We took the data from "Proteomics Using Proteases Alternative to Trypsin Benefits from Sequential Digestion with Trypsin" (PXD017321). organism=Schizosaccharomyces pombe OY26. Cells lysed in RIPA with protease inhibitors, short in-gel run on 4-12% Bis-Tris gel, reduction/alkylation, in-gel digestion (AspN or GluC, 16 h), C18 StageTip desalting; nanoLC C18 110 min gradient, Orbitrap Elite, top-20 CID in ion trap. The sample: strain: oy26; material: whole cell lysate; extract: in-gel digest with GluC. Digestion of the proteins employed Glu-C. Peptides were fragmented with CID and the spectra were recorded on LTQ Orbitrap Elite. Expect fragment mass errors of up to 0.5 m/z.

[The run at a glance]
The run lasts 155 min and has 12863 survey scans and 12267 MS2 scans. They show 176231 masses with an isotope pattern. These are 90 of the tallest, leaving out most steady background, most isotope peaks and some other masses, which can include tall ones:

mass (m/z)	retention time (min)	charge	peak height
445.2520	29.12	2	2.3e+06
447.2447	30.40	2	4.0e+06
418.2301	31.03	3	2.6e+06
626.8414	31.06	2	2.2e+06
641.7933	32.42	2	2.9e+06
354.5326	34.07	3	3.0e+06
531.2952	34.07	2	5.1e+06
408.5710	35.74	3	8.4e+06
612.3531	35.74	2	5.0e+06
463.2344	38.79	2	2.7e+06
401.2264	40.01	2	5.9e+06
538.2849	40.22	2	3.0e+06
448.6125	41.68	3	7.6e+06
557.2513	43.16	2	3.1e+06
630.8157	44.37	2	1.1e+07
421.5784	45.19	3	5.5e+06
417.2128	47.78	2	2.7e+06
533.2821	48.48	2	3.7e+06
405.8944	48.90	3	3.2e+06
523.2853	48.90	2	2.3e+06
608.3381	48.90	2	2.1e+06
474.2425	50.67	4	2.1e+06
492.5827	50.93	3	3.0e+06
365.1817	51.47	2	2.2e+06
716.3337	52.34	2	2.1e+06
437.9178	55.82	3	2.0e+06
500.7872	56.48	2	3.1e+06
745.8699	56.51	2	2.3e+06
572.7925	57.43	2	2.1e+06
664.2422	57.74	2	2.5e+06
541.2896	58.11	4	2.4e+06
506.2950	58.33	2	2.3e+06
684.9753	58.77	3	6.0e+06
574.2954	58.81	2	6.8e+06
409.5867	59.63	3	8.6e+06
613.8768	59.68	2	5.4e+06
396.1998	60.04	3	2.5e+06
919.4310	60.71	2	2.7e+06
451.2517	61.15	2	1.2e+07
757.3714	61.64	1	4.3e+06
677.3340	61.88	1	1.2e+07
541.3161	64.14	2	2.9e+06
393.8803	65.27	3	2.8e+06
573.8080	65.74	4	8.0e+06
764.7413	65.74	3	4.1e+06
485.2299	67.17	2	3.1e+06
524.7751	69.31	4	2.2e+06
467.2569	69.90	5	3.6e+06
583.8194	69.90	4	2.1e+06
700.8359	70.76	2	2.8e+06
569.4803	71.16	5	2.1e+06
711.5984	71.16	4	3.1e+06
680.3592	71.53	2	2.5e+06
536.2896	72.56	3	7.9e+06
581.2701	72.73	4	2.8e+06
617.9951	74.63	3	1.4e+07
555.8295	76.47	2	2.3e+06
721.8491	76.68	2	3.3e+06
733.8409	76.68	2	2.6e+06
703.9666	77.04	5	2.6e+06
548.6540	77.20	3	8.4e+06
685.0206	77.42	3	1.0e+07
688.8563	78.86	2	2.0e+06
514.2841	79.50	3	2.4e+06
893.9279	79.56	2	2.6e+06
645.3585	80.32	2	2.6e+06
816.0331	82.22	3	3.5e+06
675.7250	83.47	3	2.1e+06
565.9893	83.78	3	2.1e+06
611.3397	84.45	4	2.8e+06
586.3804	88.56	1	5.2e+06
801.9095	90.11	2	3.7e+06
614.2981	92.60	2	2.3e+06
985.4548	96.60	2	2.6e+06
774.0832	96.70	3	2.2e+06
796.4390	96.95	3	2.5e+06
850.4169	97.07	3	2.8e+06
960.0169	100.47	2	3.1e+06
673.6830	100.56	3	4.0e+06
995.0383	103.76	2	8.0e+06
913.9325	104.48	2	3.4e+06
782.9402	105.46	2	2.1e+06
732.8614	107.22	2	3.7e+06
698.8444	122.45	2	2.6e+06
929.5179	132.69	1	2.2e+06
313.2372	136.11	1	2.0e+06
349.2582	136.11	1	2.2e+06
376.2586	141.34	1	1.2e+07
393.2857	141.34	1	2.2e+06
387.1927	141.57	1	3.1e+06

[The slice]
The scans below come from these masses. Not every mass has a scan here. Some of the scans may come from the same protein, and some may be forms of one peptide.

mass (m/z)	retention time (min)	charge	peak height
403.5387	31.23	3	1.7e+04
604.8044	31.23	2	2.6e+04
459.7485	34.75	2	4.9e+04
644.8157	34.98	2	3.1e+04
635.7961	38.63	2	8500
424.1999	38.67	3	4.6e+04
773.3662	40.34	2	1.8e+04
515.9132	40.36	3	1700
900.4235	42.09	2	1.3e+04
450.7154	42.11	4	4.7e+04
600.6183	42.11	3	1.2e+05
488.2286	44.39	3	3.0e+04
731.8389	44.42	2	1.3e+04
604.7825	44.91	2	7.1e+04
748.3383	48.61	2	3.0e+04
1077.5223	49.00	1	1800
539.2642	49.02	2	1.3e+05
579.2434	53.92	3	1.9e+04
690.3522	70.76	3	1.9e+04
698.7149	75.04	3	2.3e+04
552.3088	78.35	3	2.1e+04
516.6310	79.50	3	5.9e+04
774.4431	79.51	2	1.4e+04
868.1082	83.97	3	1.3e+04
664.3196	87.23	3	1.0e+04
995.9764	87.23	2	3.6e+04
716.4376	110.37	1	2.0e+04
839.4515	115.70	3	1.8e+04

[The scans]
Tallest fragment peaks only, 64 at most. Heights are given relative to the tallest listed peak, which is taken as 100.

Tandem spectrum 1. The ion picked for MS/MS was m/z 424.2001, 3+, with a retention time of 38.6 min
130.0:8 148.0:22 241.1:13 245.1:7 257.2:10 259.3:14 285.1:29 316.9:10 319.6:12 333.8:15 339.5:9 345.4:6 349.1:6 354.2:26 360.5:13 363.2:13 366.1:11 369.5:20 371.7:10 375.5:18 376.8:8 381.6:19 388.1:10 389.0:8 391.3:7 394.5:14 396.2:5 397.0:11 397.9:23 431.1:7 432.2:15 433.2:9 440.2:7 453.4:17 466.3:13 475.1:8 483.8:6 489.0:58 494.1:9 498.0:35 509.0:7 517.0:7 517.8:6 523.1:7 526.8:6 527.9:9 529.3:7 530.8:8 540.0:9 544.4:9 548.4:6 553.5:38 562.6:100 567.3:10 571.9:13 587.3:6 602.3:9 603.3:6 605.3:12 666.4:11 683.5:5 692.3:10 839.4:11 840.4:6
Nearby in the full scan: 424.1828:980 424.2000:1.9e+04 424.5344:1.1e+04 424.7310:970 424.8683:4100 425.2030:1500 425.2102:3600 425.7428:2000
ID: HFFPHKAEEE
Certainty: high, 99%
From: Protein phosphatase 2C homolog 3 (ptc3, Q09173)
Ion assignments:
562.6: b9^2+
489.0: b8-H2O^2+
553.5: b9-H2O^2+
498.0: b8^2+
285.1: b2
397.9: b6^2+
148.0: y1
333.8: b5^2+
432.2: b3
605.3: y5
666.4: b5
839.4: y7
371.7: y6^2+
257.2: a2
388.1: y3-H2O
567.3: y9^2+
494.1: y8^2+
529.3: b4
840.4: y7 isotope
587.3: y5-H2O

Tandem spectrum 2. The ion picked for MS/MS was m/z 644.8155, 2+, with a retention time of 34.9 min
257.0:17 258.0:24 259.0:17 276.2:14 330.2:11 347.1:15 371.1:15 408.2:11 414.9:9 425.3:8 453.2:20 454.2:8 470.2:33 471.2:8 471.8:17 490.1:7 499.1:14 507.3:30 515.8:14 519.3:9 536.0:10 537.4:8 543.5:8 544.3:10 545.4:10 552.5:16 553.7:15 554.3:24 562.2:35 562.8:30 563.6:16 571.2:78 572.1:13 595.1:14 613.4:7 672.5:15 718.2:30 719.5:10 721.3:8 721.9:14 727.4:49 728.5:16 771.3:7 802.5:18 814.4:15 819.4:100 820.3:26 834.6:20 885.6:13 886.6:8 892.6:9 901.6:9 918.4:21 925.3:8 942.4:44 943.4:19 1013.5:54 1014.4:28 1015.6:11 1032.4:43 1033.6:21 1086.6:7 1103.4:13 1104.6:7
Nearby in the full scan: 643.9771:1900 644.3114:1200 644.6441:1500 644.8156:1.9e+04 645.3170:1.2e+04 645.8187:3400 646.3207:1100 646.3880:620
ID: NAANVTRSQAQE
Certainty: high, 99%
From: Uncharacterized protein C16H5.12c (SPBC16H5.12c, O42947)
Ion assignments:
819.4: y7
571.2: b6
1013.5: b10
727.4: b7
942.4: b9
1032.4: y9
562.2: y5
470.2: b5
507.3: b10^2+
718.2: y6
820.3: y7 isotope
918.4: y8
1033.6: y9 isotope
453.2: b5-NH3
943.4: b9 isotope
257.0: b3
728.5: b7 isotope
552.5: y10^2+
371.1: b4
347.1: y3
814.4: b8
276.2: y2
572.1: b6 isotope
1103.4: y10
925.3: b9-NH3
471.2: b5 isotope
454.2: b5-NH3 isotope
1104.6: y10 isotope
1086.6: y10-NH3

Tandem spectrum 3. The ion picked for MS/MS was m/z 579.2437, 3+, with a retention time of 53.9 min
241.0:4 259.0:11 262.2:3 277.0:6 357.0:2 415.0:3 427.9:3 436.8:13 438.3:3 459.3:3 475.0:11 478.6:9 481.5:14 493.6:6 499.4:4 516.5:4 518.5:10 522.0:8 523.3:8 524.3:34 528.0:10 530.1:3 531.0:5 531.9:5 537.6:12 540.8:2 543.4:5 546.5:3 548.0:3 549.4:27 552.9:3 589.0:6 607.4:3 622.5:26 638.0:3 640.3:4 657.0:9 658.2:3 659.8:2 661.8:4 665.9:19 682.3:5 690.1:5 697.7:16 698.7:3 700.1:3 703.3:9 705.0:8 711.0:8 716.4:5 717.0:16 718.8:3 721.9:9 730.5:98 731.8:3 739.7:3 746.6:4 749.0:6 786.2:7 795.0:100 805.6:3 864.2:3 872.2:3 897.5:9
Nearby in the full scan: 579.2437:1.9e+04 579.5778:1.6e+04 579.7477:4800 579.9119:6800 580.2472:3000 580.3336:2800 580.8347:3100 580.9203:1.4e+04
ID: RC[Carbamidomethyl]GFHITPC[Carbamidomethyl]NSEEE
Certainty: fairly high, 95%
From: Uncharacterized protein C16H5.12c (SPBC16H5.12c, O42947)
Ion assignments:
795.0: b13^2+
730.5: b12^2+
622.5: b10^2+
665.9: b11^2+
436.8: b7^2+
259.0: y2-H2O
657.0: b11-H2O^2+
277.0: y2
640.3: b5-H2O
864.2: y7

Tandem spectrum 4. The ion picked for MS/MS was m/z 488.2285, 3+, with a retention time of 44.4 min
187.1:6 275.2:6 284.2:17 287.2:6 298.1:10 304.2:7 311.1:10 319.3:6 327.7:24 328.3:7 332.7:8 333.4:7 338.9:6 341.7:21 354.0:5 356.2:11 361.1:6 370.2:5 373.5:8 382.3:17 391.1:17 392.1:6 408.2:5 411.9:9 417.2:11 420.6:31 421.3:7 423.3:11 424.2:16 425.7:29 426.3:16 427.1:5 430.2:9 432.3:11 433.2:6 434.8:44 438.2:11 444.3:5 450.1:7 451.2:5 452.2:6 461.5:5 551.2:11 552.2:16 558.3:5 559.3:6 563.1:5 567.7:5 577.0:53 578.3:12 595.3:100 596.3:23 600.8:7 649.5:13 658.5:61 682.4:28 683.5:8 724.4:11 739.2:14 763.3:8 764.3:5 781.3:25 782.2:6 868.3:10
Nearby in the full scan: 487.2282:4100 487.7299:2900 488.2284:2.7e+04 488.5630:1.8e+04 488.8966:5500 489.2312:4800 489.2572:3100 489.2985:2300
ID: FRQYSGEQRYE
Certainty: high, 99%
From: Uncharacterized protein C16H5.12c (SPBC16H5.12c, O42947)
Ion assignments:
595.3: y4 or b4
658.5: y10^2+ or b10^2+
577.0: b9^2+
434.8: y7^2+ or b7^2+
425.7: b7-H2O^2+ or y7-H2O^2+
682.4: b5
781.3: y6
341.7: b5^2+
391.1: y6^2+
382.3: y6-H2O^2+
739.2: b6
649.5: b10-H2O^2+ or y10-H2O^2+
578.3: b4-NH3 or y4-NH3
432.3: b3
724.4: y5
298.1: y4^2+ or b4^2+
868.3: y7 or b7
311.1: y2
332.7: b5-H2O^2+
683.5: b5 isotope
763.3: y6-H2O
304.2: b2
782.2: y6 isotope
287.2: b2-NH3
370.2: b6^2+

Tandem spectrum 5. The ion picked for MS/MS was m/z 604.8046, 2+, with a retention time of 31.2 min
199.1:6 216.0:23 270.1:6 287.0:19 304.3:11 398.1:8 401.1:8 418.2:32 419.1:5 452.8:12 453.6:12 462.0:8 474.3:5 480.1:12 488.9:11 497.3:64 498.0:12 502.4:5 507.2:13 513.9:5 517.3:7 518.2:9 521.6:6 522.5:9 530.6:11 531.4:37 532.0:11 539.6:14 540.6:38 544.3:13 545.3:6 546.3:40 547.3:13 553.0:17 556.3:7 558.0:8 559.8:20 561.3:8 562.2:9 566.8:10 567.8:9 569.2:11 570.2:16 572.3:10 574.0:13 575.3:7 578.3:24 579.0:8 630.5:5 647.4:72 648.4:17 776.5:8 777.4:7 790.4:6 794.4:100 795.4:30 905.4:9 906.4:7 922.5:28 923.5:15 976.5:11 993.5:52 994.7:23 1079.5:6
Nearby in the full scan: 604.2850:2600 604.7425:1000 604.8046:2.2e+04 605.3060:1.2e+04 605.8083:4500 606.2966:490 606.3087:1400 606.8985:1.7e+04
ID: SQAQFTKNRE
Certainty: high, 99%
From: Uncharacterized protein C16H5.12c (SPBC16H5.12c, O42947)
Ion assignments:
794.4: y6
647.4: y5
497.3: y8^2+
993.5: y8
546.3: y4
531.4: b9^2+
418.2: y3
795.4: y6 isotope
922.5: y7
216.0: b2
994.7: y8 isotope
287.0: b3
648.4: y5 isotope
923.5: y7 isotope
544.3: b5-H2O
547.3: y4 isotope
976.5: y8-NH3
905.4: b8
562.2: b5
561.3: y9^2+
401.1: y3-NH3
398.1: b4-NH3
462.0: y7^2+
270.1: b3-NH3
199.1: b2-NH3
419.1: y3 isotope

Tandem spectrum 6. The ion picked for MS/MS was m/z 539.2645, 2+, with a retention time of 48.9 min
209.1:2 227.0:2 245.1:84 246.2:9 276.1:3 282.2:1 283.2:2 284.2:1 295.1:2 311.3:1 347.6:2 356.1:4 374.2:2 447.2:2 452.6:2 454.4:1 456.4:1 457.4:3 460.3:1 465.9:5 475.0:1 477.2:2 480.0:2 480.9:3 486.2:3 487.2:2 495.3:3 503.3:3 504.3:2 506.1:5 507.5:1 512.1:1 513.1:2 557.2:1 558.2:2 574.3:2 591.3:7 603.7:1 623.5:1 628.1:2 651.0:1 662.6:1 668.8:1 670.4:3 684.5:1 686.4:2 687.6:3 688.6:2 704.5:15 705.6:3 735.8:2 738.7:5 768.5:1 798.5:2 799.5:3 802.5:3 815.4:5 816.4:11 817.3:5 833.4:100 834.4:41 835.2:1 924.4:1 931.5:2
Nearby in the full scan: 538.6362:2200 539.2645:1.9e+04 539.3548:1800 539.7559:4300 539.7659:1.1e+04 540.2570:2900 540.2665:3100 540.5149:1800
ID: FKNSNLEPE
Certainty: high, 99%
From: Protein phosphatase 2C homolog 3 (ptc3, Q09173)
Ion assignments:
833.4: b7
245.1: y2
834.4: b7 isotope
704.5: b6
816.4: b7-NH3
591.3: b5
815.4: b7-H2O
817.3: b7-NH3 isotope
356.1: y3-H2O
705.6: b6 isotope
670.4: y6-H2O
276.1: b2
802.5: y7
227.0: y2-H2O
477.2: b4
686.4: b6-H2O
374.2: y3

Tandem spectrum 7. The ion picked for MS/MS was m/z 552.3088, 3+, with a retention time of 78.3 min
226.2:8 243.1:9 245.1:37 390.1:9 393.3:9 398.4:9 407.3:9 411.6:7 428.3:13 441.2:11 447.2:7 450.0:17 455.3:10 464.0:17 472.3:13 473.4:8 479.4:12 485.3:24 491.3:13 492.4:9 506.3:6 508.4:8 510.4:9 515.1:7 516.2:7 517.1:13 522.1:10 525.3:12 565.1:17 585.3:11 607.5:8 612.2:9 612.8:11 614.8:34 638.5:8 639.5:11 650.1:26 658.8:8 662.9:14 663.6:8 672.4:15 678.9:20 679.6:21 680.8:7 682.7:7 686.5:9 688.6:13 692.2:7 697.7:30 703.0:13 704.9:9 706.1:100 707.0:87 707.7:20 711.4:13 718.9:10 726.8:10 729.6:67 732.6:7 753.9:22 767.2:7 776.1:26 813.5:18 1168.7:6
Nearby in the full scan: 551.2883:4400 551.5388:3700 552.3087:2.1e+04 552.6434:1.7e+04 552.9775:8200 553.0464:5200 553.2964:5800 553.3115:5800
ID: NQNAVSKALGSIKVPE
Certainty: high, 99%
From: Uncharacterized protein C16H5.12c (SPBC16H5.12c, O42947)
Ion assignments:
706.1: b14^2+
729.6: y7
245.1: y2
614.8: y12^2+
650.1: y13^2+
813.5: b8
464.0: b9^2+
565.1: y11^2+
672.4: y6
428.3: b4
472.3: y4
711.4: y7-H2O
585.3: y5
243.1: b2
398.4: b8-H2O^2+
407.3: b8^2+
226.2: b2-NH3

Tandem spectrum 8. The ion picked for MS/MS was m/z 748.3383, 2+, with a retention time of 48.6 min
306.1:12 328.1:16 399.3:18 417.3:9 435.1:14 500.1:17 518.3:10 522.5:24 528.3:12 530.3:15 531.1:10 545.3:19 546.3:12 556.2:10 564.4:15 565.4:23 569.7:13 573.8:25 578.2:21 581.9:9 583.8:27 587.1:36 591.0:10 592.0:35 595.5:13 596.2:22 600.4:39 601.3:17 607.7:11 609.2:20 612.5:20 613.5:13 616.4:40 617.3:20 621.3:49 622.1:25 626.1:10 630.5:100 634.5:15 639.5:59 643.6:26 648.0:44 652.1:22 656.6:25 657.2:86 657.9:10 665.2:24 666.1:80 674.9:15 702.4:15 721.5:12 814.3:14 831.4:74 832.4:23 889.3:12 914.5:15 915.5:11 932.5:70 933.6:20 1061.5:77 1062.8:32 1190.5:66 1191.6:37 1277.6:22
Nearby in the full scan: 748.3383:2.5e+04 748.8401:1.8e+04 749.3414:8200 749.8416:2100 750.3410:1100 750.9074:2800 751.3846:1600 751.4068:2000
ID: LGMSRANTTEESAE
Certainty: high, 99%
From: Uncharacterized protein C16H5.12c (SPBC16H5.12c, O42947)
Ion assignments:
1061.5: b10
831.4: b8
932.5: b9
1190.5: b11
639.5: b12^2+
616.4: b6
1191.6: b11 isotope
665.2: y6
832.4: b8 isotope
1277.6: b12
617.3: b6 isotope
933.6: b9 isotope
545.3: b5
914.5: b9-H2O
674.9: b13^2+
702.4: a7
814.3: b8-NH3
435.1: y4
306.1: y3
528.3: b5-NH3

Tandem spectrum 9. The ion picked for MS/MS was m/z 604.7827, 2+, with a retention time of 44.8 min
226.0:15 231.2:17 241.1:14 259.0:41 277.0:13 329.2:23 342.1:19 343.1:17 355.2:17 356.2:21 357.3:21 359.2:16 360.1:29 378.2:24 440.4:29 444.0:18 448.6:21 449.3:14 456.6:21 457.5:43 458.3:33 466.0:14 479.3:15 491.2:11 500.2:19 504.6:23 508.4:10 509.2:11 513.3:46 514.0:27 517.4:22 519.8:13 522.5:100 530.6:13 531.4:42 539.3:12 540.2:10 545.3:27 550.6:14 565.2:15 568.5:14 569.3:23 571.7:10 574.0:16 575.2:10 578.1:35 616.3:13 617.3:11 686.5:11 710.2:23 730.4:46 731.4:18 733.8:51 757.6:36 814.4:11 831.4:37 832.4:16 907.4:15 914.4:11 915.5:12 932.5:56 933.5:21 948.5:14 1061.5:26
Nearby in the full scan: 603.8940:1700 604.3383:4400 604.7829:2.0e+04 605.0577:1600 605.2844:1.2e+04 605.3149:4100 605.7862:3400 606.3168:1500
Compared with scan 8, the neutral mass is about 287.11 Da lighter. Recurring here: that scan's b5, b6, b8, b9 and b10. Moved by the same mass, divided by the ion's charge: scan 8's b13^2+ to 531.4 (b10^2+ here), y6 to 378.2 (y3 here).
ID: LGMSRANTTEE
Certainty: high, 99%
From: Uncharacterized protein C16H5.12c (SPBC16H5.12c, O42947)
Ion assignments:
932.5: b9
730.4: b7
531.4: b10^2+
831.4: b8
360.1: y3-H2O
545.3: b5
1061.5: b10
378.2: y3
933.5: b9 isotope
731.4: b7 isotope
832.4: b8 isotope
907.4: y8
479.3: y4
616.3: b6
277.0: y2
519.8: y9^2+
915.5: b9-NH3
914.4: b9-H2O
814.4: b8-NH3

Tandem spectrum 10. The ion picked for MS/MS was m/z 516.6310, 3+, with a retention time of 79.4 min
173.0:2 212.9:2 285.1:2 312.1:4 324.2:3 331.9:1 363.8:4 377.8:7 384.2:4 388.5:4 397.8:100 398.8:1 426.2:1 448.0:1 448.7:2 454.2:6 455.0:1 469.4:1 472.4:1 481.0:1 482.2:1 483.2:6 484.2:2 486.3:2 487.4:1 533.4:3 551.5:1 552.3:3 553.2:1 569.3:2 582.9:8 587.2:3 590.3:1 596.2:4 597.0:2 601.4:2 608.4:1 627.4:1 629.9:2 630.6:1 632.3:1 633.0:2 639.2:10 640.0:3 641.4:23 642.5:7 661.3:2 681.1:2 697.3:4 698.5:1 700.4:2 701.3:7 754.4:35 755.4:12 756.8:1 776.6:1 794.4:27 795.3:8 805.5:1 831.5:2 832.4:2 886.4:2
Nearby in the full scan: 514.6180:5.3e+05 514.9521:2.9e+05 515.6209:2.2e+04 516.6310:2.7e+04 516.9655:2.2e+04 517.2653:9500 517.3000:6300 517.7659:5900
ID: KQIVTALPDVVVHE
Certainty: high, 99%
From: Protein phosphatase 2C homolog 3 (ptc3, Q09173)
Ion assignments:
397.8: y7^2+
754.4: b7
794.4: y7
641.4: b6
755.4: b7 isotope
795.3: y7 isotope
582.9: b11^2+
377.8: b7^2+
642.5: b6 isotope
483.2: y4
454.2: y8^2+
697.3: y6
384.2: y3
552.3: b5-H2O
533.4: b10^2+
484.2: y4 isotope
698.5: y6 isotope
553.2: b5-H2O isotope

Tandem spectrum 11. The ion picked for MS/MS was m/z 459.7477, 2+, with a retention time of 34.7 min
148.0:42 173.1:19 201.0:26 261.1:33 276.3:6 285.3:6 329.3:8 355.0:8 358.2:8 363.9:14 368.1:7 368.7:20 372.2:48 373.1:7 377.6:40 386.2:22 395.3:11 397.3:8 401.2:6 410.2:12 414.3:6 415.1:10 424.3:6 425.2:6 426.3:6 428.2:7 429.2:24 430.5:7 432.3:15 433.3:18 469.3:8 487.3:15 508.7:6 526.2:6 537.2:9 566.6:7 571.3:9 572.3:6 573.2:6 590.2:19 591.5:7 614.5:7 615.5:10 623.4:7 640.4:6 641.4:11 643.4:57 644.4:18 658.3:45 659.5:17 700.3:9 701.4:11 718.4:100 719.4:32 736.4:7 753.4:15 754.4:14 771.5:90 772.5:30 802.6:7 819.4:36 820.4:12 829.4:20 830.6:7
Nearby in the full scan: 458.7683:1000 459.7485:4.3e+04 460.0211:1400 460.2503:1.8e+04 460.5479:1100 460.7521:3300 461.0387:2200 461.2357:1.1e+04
ID: VTKGTGNLE
Certainty: high, 99%
From: Uncharacterized protein C16H5.12c (SPBC16H5.12c, O42947)
Ion assignments:
718.4: y7
771.5: b8
658.3: b7
148.0: y1
819.4: y8
261.1: y2
719.4: y7 isotope
772.5: b8 isotope
201.0: b2
386.2: b4
173.1: a2
590.2: y6
432.3: y4
487.3: b5
753.4: b8-H2O
410.2: y8^2+
820.4: y8 isotope
701.4: y7-NH3
641.4: b7-NH3
415.1: y4-NH3
700.3: y7-H2O
358.2: a4 or y3-NH3
469.3: b5-H2O
329.3: b3
368.1: b4-H2O
640.4: b7-H2O
573.2: y6-NH3
414.3: y4-H2O

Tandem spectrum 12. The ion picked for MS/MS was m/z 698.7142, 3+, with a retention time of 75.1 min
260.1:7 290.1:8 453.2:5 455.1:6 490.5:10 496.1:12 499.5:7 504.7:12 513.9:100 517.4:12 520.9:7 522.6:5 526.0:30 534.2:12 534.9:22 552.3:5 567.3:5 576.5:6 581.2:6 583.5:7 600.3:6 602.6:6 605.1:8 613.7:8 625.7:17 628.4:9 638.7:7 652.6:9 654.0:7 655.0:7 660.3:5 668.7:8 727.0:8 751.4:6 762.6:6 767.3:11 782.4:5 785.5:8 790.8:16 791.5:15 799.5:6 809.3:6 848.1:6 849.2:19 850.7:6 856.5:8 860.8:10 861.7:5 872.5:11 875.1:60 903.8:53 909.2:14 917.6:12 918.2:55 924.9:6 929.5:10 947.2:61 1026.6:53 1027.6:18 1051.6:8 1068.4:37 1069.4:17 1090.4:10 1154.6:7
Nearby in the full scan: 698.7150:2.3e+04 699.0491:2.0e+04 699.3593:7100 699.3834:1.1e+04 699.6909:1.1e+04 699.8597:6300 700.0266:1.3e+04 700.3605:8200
ID: SNSGPAGARAAGAPGSTPTLLKL
Certainty: high, 99%
From: Protein transport protein sec61 subunit beta (sbh1, O43002)
Ion assignments:
513.9: y10^2+ or b6
947.2: y21^2+
875.1: y19^2+
918.2: b21^2+
1026.6: y10
903.8: y20^2+
1068.4: b13
526.0: b13-H2O^2+
534.9: b13^2+
1027.6: y10 isotope
1069.4: b13 isotope
790.8: y17^2+
909.2: b21-H2O^2+
496.1: b6-H2O
872.5: y8
929.5: y9
785.5: y7
613.7: y13^2+
727.0: y15^2+
583.5: b14^2+
1154.6: y12
260.1: y2
762.6: y16^2+

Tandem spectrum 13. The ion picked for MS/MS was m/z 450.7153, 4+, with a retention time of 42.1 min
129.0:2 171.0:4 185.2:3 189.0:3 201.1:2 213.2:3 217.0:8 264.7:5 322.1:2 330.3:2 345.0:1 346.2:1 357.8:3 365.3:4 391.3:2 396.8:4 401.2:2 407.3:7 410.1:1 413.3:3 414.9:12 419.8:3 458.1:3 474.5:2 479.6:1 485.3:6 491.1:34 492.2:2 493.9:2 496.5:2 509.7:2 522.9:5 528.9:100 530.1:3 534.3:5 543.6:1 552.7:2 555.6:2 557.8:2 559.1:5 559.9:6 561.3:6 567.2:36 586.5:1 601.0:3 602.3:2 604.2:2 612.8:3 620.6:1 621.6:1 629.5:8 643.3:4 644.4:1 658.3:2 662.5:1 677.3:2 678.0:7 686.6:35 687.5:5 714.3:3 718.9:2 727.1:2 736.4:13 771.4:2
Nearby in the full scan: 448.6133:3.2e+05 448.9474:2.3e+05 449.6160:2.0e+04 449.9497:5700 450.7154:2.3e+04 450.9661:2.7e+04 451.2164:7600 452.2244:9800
ID: TDIVNSNKDVADDHKE
Certainty: high, 99%
From: Protein phosphatase 2C homolog 3 (ptc3, Q09173)
Ion assignments:
528.9: y9^2+ or y14^3+
567.2: y15^3+
686.6: y12^2+
491.1: y13^3+
217.0: b2
629.5: y11^2+
643.3: y5
413.3: y3
714.3: y6
189.0: a2
644.4: y5 isotope

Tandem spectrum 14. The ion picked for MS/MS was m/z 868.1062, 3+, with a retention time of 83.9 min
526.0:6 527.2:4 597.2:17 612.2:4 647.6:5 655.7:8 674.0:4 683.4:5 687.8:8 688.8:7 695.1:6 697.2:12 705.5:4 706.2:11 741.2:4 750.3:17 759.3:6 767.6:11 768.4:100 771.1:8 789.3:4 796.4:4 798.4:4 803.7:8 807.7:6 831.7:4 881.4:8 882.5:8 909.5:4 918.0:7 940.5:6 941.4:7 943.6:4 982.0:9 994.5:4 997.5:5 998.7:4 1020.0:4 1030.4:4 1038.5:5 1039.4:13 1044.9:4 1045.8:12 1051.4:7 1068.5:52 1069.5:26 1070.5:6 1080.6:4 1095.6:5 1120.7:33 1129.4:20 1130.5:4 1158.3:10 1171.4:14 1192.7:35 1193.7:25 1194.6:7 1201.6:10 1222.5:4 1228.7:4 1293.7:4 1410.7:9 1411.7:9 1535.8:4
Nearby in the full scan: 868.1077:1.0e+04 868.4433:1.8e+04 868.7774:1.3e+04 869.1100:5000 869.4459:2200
Compared with scan 12, the neutral mass is about 508.18 Da heavier. Recurring here: scan 12's b13 and b21^2+. Moved by the same mass, divided by the ion's charge: that scan's y2 to 768.4 (y6 here), y7 to 1293.7 (y11 here), y19^2+ to 1129.4 (y23^2+ here), y21^2+ to 1201.6 (y25^2+ here).
ID: SNSGPAGARAAGAPGSTPTLLKLYTDE
Certainty: high, 99%
From: Protein transport protein sec61 subunit beta (sbh1, O43002)
Ion assignments:
768.4: y6
1068.5: b13
1192.7: y10
1069.5: b13 isotope
1193.7: y10 isotope
1129.4: y23^2+
750.3: y6-H2O
697.2: y21^3+ or b17-H2O^2+
706.2: b17^2+
1201.6: y25^2+
1410.7: b17
1411.7: b17 isotope
982.0: b22^2+
803.7: y15^2+
881.4: y7
918.0: b21^2+
940.5: b11
1095.6: y9
997.5: b12
798.4: b9
1080.6: y22^2+
994.5: y8
1222.5: b15
1293.7: y11

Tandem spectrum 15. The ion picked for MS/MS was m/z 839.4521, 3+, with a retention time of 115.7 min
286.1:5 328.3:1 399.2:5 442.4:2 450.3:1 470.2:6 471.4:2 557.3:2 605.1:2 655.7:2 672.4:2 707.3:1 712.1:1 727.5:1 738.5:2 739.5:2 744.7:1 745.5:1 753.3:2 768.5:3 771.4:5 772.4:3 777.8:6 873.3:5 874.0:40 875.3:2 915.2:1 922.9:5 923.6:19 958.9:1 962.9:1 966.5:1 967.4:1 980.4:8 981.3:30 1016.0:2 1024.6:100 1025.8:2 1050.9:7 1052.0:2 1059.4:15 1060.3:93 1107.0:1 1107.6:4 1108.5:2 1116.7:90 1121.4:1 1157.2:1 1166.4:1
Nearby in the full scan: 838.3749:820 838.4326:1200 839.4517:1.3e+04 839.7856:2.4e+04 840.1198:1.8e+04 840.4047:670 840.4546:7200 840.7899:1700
ID: DAVLASDVPILLTNFRAKSPYEP
Certainty: high, 99%
From: Uncharacterized peptidase C18A7.01 (SPBC18A7.01, Q9UUD8)
Ion assignments:
874.0: y15^2+
981.3: b10
1059.4: y19^2+
980.4: y17^2+
470.2: b5
286.1: b3
922.9: y16^2+
399.2: b4
771.4: b8
772.4: b8 isotope
768.5: y13^2+
471.4: b5 isotope

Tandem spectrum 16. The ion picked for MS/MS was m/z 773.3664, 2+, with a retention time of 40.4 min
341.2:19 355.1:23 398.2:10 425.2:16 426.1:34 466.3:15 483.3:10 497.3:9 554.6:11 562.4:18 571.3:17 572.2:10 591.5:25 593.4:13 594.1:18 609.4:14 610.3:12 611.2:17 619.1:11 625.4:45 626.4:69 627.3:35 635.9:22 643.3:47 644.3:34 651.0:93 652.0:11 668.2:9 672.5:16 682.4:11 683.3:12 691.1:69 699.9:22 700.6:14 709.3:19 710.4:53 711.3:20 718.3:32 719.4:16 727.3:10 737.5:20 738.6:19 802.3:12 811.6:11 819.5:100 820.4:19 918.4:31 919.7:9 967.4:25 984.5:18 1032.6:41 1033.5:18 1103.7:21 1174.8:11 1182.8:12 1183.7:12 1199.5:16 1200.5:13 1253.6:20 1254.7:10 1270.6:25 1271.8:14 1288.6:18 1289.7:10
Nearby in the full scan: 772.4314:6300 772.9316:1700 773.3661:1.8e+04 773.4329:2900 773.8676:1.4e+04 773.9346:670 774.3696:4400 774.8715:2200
Compared with scan 2, this peptide measures about 257.10 Da heavier. Shared peaks include that scan's y5, y6, y7, y8, y9 and y10. Moved by the same mass: scan 2's b5 to 727.3 (b7 here), b7 to 984.5 (b9 here), b9 to 1199.5 (b11 here), b10 to 1270.6 (b12 here).
ID: QENAANVTRSQAQE
Certainty: high, 99%
From: Uncharacterized protein C16H5.12c (SPBC16H5.12c, O42947)
Ion assignments:
819.5: y7
710.4: b7-NH3
1032.6: y9
426.1: b4-NH3
718.3: y6
918.4: y8
1270.6: b12
967.4: b9-NH3
355.1: b3-NH3
1103.7: y10
711.3: b7-NH3 isotope
1253.6: b12-NH3
820.4: y7 isotope
709.3: b7-H2O
984.5: b9
1288.6: y12
1033.5: y9 isotope
562.4: y5
611.2: b6-NH3
1199.5: b11
425.2: b4-H2O
719.4: y6 isotope
1271.8: b12 isotope
1200.5: b11 isotope
727.3: b7
1289.7: y12 isotope
1254.7: b12-NH3 isotope
497.3: b5-NH3

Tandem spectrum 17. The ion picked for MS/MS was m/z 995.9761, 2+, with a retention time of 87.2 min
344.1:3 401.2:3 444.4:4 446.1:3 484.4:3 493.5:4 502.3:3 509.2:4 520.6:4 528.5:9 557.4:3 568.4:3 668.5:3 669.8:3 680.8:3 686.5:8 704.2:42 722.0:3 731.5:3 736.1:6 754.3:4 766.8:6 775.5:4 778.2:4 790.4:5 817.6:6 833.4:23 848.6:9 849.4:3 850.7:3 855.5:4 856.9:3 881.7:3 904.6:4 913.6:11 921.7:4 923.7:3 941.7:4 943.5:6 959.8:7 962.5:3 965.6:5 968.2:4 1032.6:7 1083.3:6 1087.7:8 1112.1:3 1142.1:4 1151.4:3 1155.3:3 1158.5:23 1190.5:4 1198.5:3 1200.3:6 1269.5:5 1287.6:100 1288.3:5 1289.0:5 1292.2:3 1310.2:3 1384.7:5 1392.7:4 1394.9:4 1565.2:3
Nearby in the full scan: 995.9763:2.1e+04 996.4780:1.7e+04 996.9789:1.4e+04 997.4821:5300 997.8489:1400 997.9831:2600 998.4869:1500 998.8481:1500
ID: [Acetyl]-SVDTAKSDIQAEPSTGTLE
Certainty: high, 99%
From: Uncharacterized protein C16H5.12c (SPBC16H5.12c, O42947)
Ion assignments:
1287.6: b12
704.2: y7
833.4: y8
1158.5: b11
913.6: b18-H2O^2+
686.5: y7-H2O
1087.7: b10
1032.6: y10
1384.7: b13
1269.5: b12-H2O
502.3: y5-H2O
401.2: y4-H2O
731.5: b7

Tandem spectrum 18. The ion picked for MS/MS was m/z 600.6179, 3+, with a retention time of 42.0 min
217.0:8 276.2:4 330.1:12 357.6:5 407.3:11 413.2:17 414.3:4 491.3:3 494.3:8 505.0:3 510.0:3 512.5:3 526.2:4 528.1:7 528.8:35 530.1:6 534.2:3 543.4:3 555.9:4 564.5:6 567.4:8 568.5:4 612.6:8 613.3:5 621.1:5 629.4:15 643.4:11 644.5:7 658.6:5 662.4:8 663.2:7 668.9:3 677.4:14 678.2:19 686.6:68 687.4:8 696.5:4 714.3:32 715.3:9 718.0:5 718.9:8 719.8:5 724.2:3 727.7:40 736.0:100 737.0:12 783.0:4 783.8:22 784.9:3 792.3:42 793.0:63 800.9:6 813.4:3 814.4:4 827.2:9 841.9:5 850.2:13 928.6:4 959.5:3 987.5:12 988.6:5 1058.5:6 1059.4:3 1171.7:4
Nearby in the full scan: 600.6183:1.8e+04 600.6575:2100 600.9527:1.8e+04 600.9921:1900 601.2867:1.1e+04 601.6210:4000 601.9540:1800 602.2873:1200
The same neutral mass as scan 13, at another charge and at about the same time. The peaks in common include scan 13's b2, y3, y5, y6, y11^2+ and y12^2+.
ID: TDIVNSNKDVADDHKE
Certainty: high, 99%
From: Protein phosphatase 2C homolog 3 (ptc3, Q09173)
Ion assignments:
736.0: y13^2+
686.6: y12^2+
792.3: y14^2+
528.8: y9^2+
714.3: y6
413.2: y3
629.4: y11^2+
677.4: y12-H2O^2+
850.2: y15^2+
330.1: b3
987.5: b9
643.4: y5
407.3: y7^2+
715.3: y6 isotope
827.2: b15^2+
217.0: b2
494.3: b9^2+
613.3: b6-NH3
988.6: b9 isotope
276.2: y2
414.3: y3 isotope
813.4: y7
543.4: b5

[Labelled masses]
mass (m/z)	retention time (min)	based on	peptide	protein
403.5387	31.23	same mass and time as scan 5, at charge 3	SQAQFTKNRE	SPBC16H5.12c
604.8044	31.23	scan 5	SQAQFTKNRE	SPBC16H5.12c
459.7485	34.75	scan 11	VTKGTGNLE	SPBC16H5.12c
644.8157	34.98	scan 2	NAANVTRSQAQE	SPBC16H5.12c
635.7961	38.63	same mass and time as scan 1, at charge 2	HFFPHKAEEE	ptc3
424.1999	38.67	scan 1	HFFPHKAEEE	ptc3
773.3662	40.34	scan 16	QENAANVTRSQAQE	SPBC16H5.12c
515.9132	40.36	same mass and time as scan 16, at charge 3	QENAANVTRSQAQE	SPBC16H5.12c
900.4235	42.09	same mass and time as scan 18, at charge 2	TDIVNSNKDVADDHKE	ptc3
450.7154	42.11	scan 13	TDIVNSNKDVADDHKE	ptc3
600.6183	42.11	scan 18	TDIVNSNKDVADDHKE	ptc3
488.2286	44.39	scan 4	FRQYSGEQRYE	SPBC16H5.12c
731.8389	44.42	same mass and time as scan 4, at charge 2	FRQYSGEQRYE	SPBC16H5.12c
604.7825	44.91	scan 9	LGMSRANTTEE	SPBC16H5.12c
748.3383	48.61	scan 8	LGMSRANTTEESAE	SPBC16H5.12c
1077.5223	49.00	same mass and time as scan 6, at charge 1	FKNSNLEPE	ptc3
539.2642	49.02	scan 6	FKNSNLEPE	ptc3
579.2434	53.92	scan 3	RC[Carbamidomethyl]GFHITPC[Carbamidomethyl]NSEEE	SPBC16H5.12c
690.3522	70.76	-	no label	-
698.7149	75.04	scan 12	SNSGPAGARAAGAPGSTPTLLKL	sbh1
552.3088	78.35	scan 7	NQNAVSKALGSIKVPE	SPBC16H5.12c
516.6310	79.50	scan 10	KQIVTALPDVVVHE	ptc3
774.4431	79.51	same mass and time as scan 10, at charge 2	KQIVTALPDVVVHE	ptc3
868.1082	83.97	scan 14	SNSGPAGARAAGAPGSTPTLLKLYTDE	sbh1
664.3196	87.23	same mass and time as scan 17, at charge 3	[Acetyl]-SVDTAKSDIQAEPSTGTLE	SPBC16H5.12c
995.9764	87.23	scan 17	[Acetyl]-SVDTAKSDIQAEPSTGTLE	SPBC16H5.12c
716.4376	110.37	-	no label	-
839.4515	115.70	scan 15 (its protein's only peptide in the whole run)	DAVLASDVPILLTNFRAKSPYEP	SPBC18A7.01 (rests on one peptide)

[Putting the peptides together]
- Scans 1, 6, 10, 13 and 18: 4 peptides of Protein phosphatase 2C homolog 3 (ptc3, Q09173). These scans cover residues 195-217, 378-387 and 393-408 of its 414 residues.
- Scans 2, 3, 4, 5, 7, 8, 9, 11, 16 and 17: 10 peptides of Uncharacterized protein C16H5.12c (SPBC16H5.12c, O42947). These scans cover residues 2-20, 443-452, 474-487, 534-542, 555-568, 582-606 and 652-667 of its 737 residues.
- Scans 12 and 14: 2 peptides of Protein transport protein sec61 subunit beta (sbh1, O43002). These scans cover residues 38-64 of its 102 residues.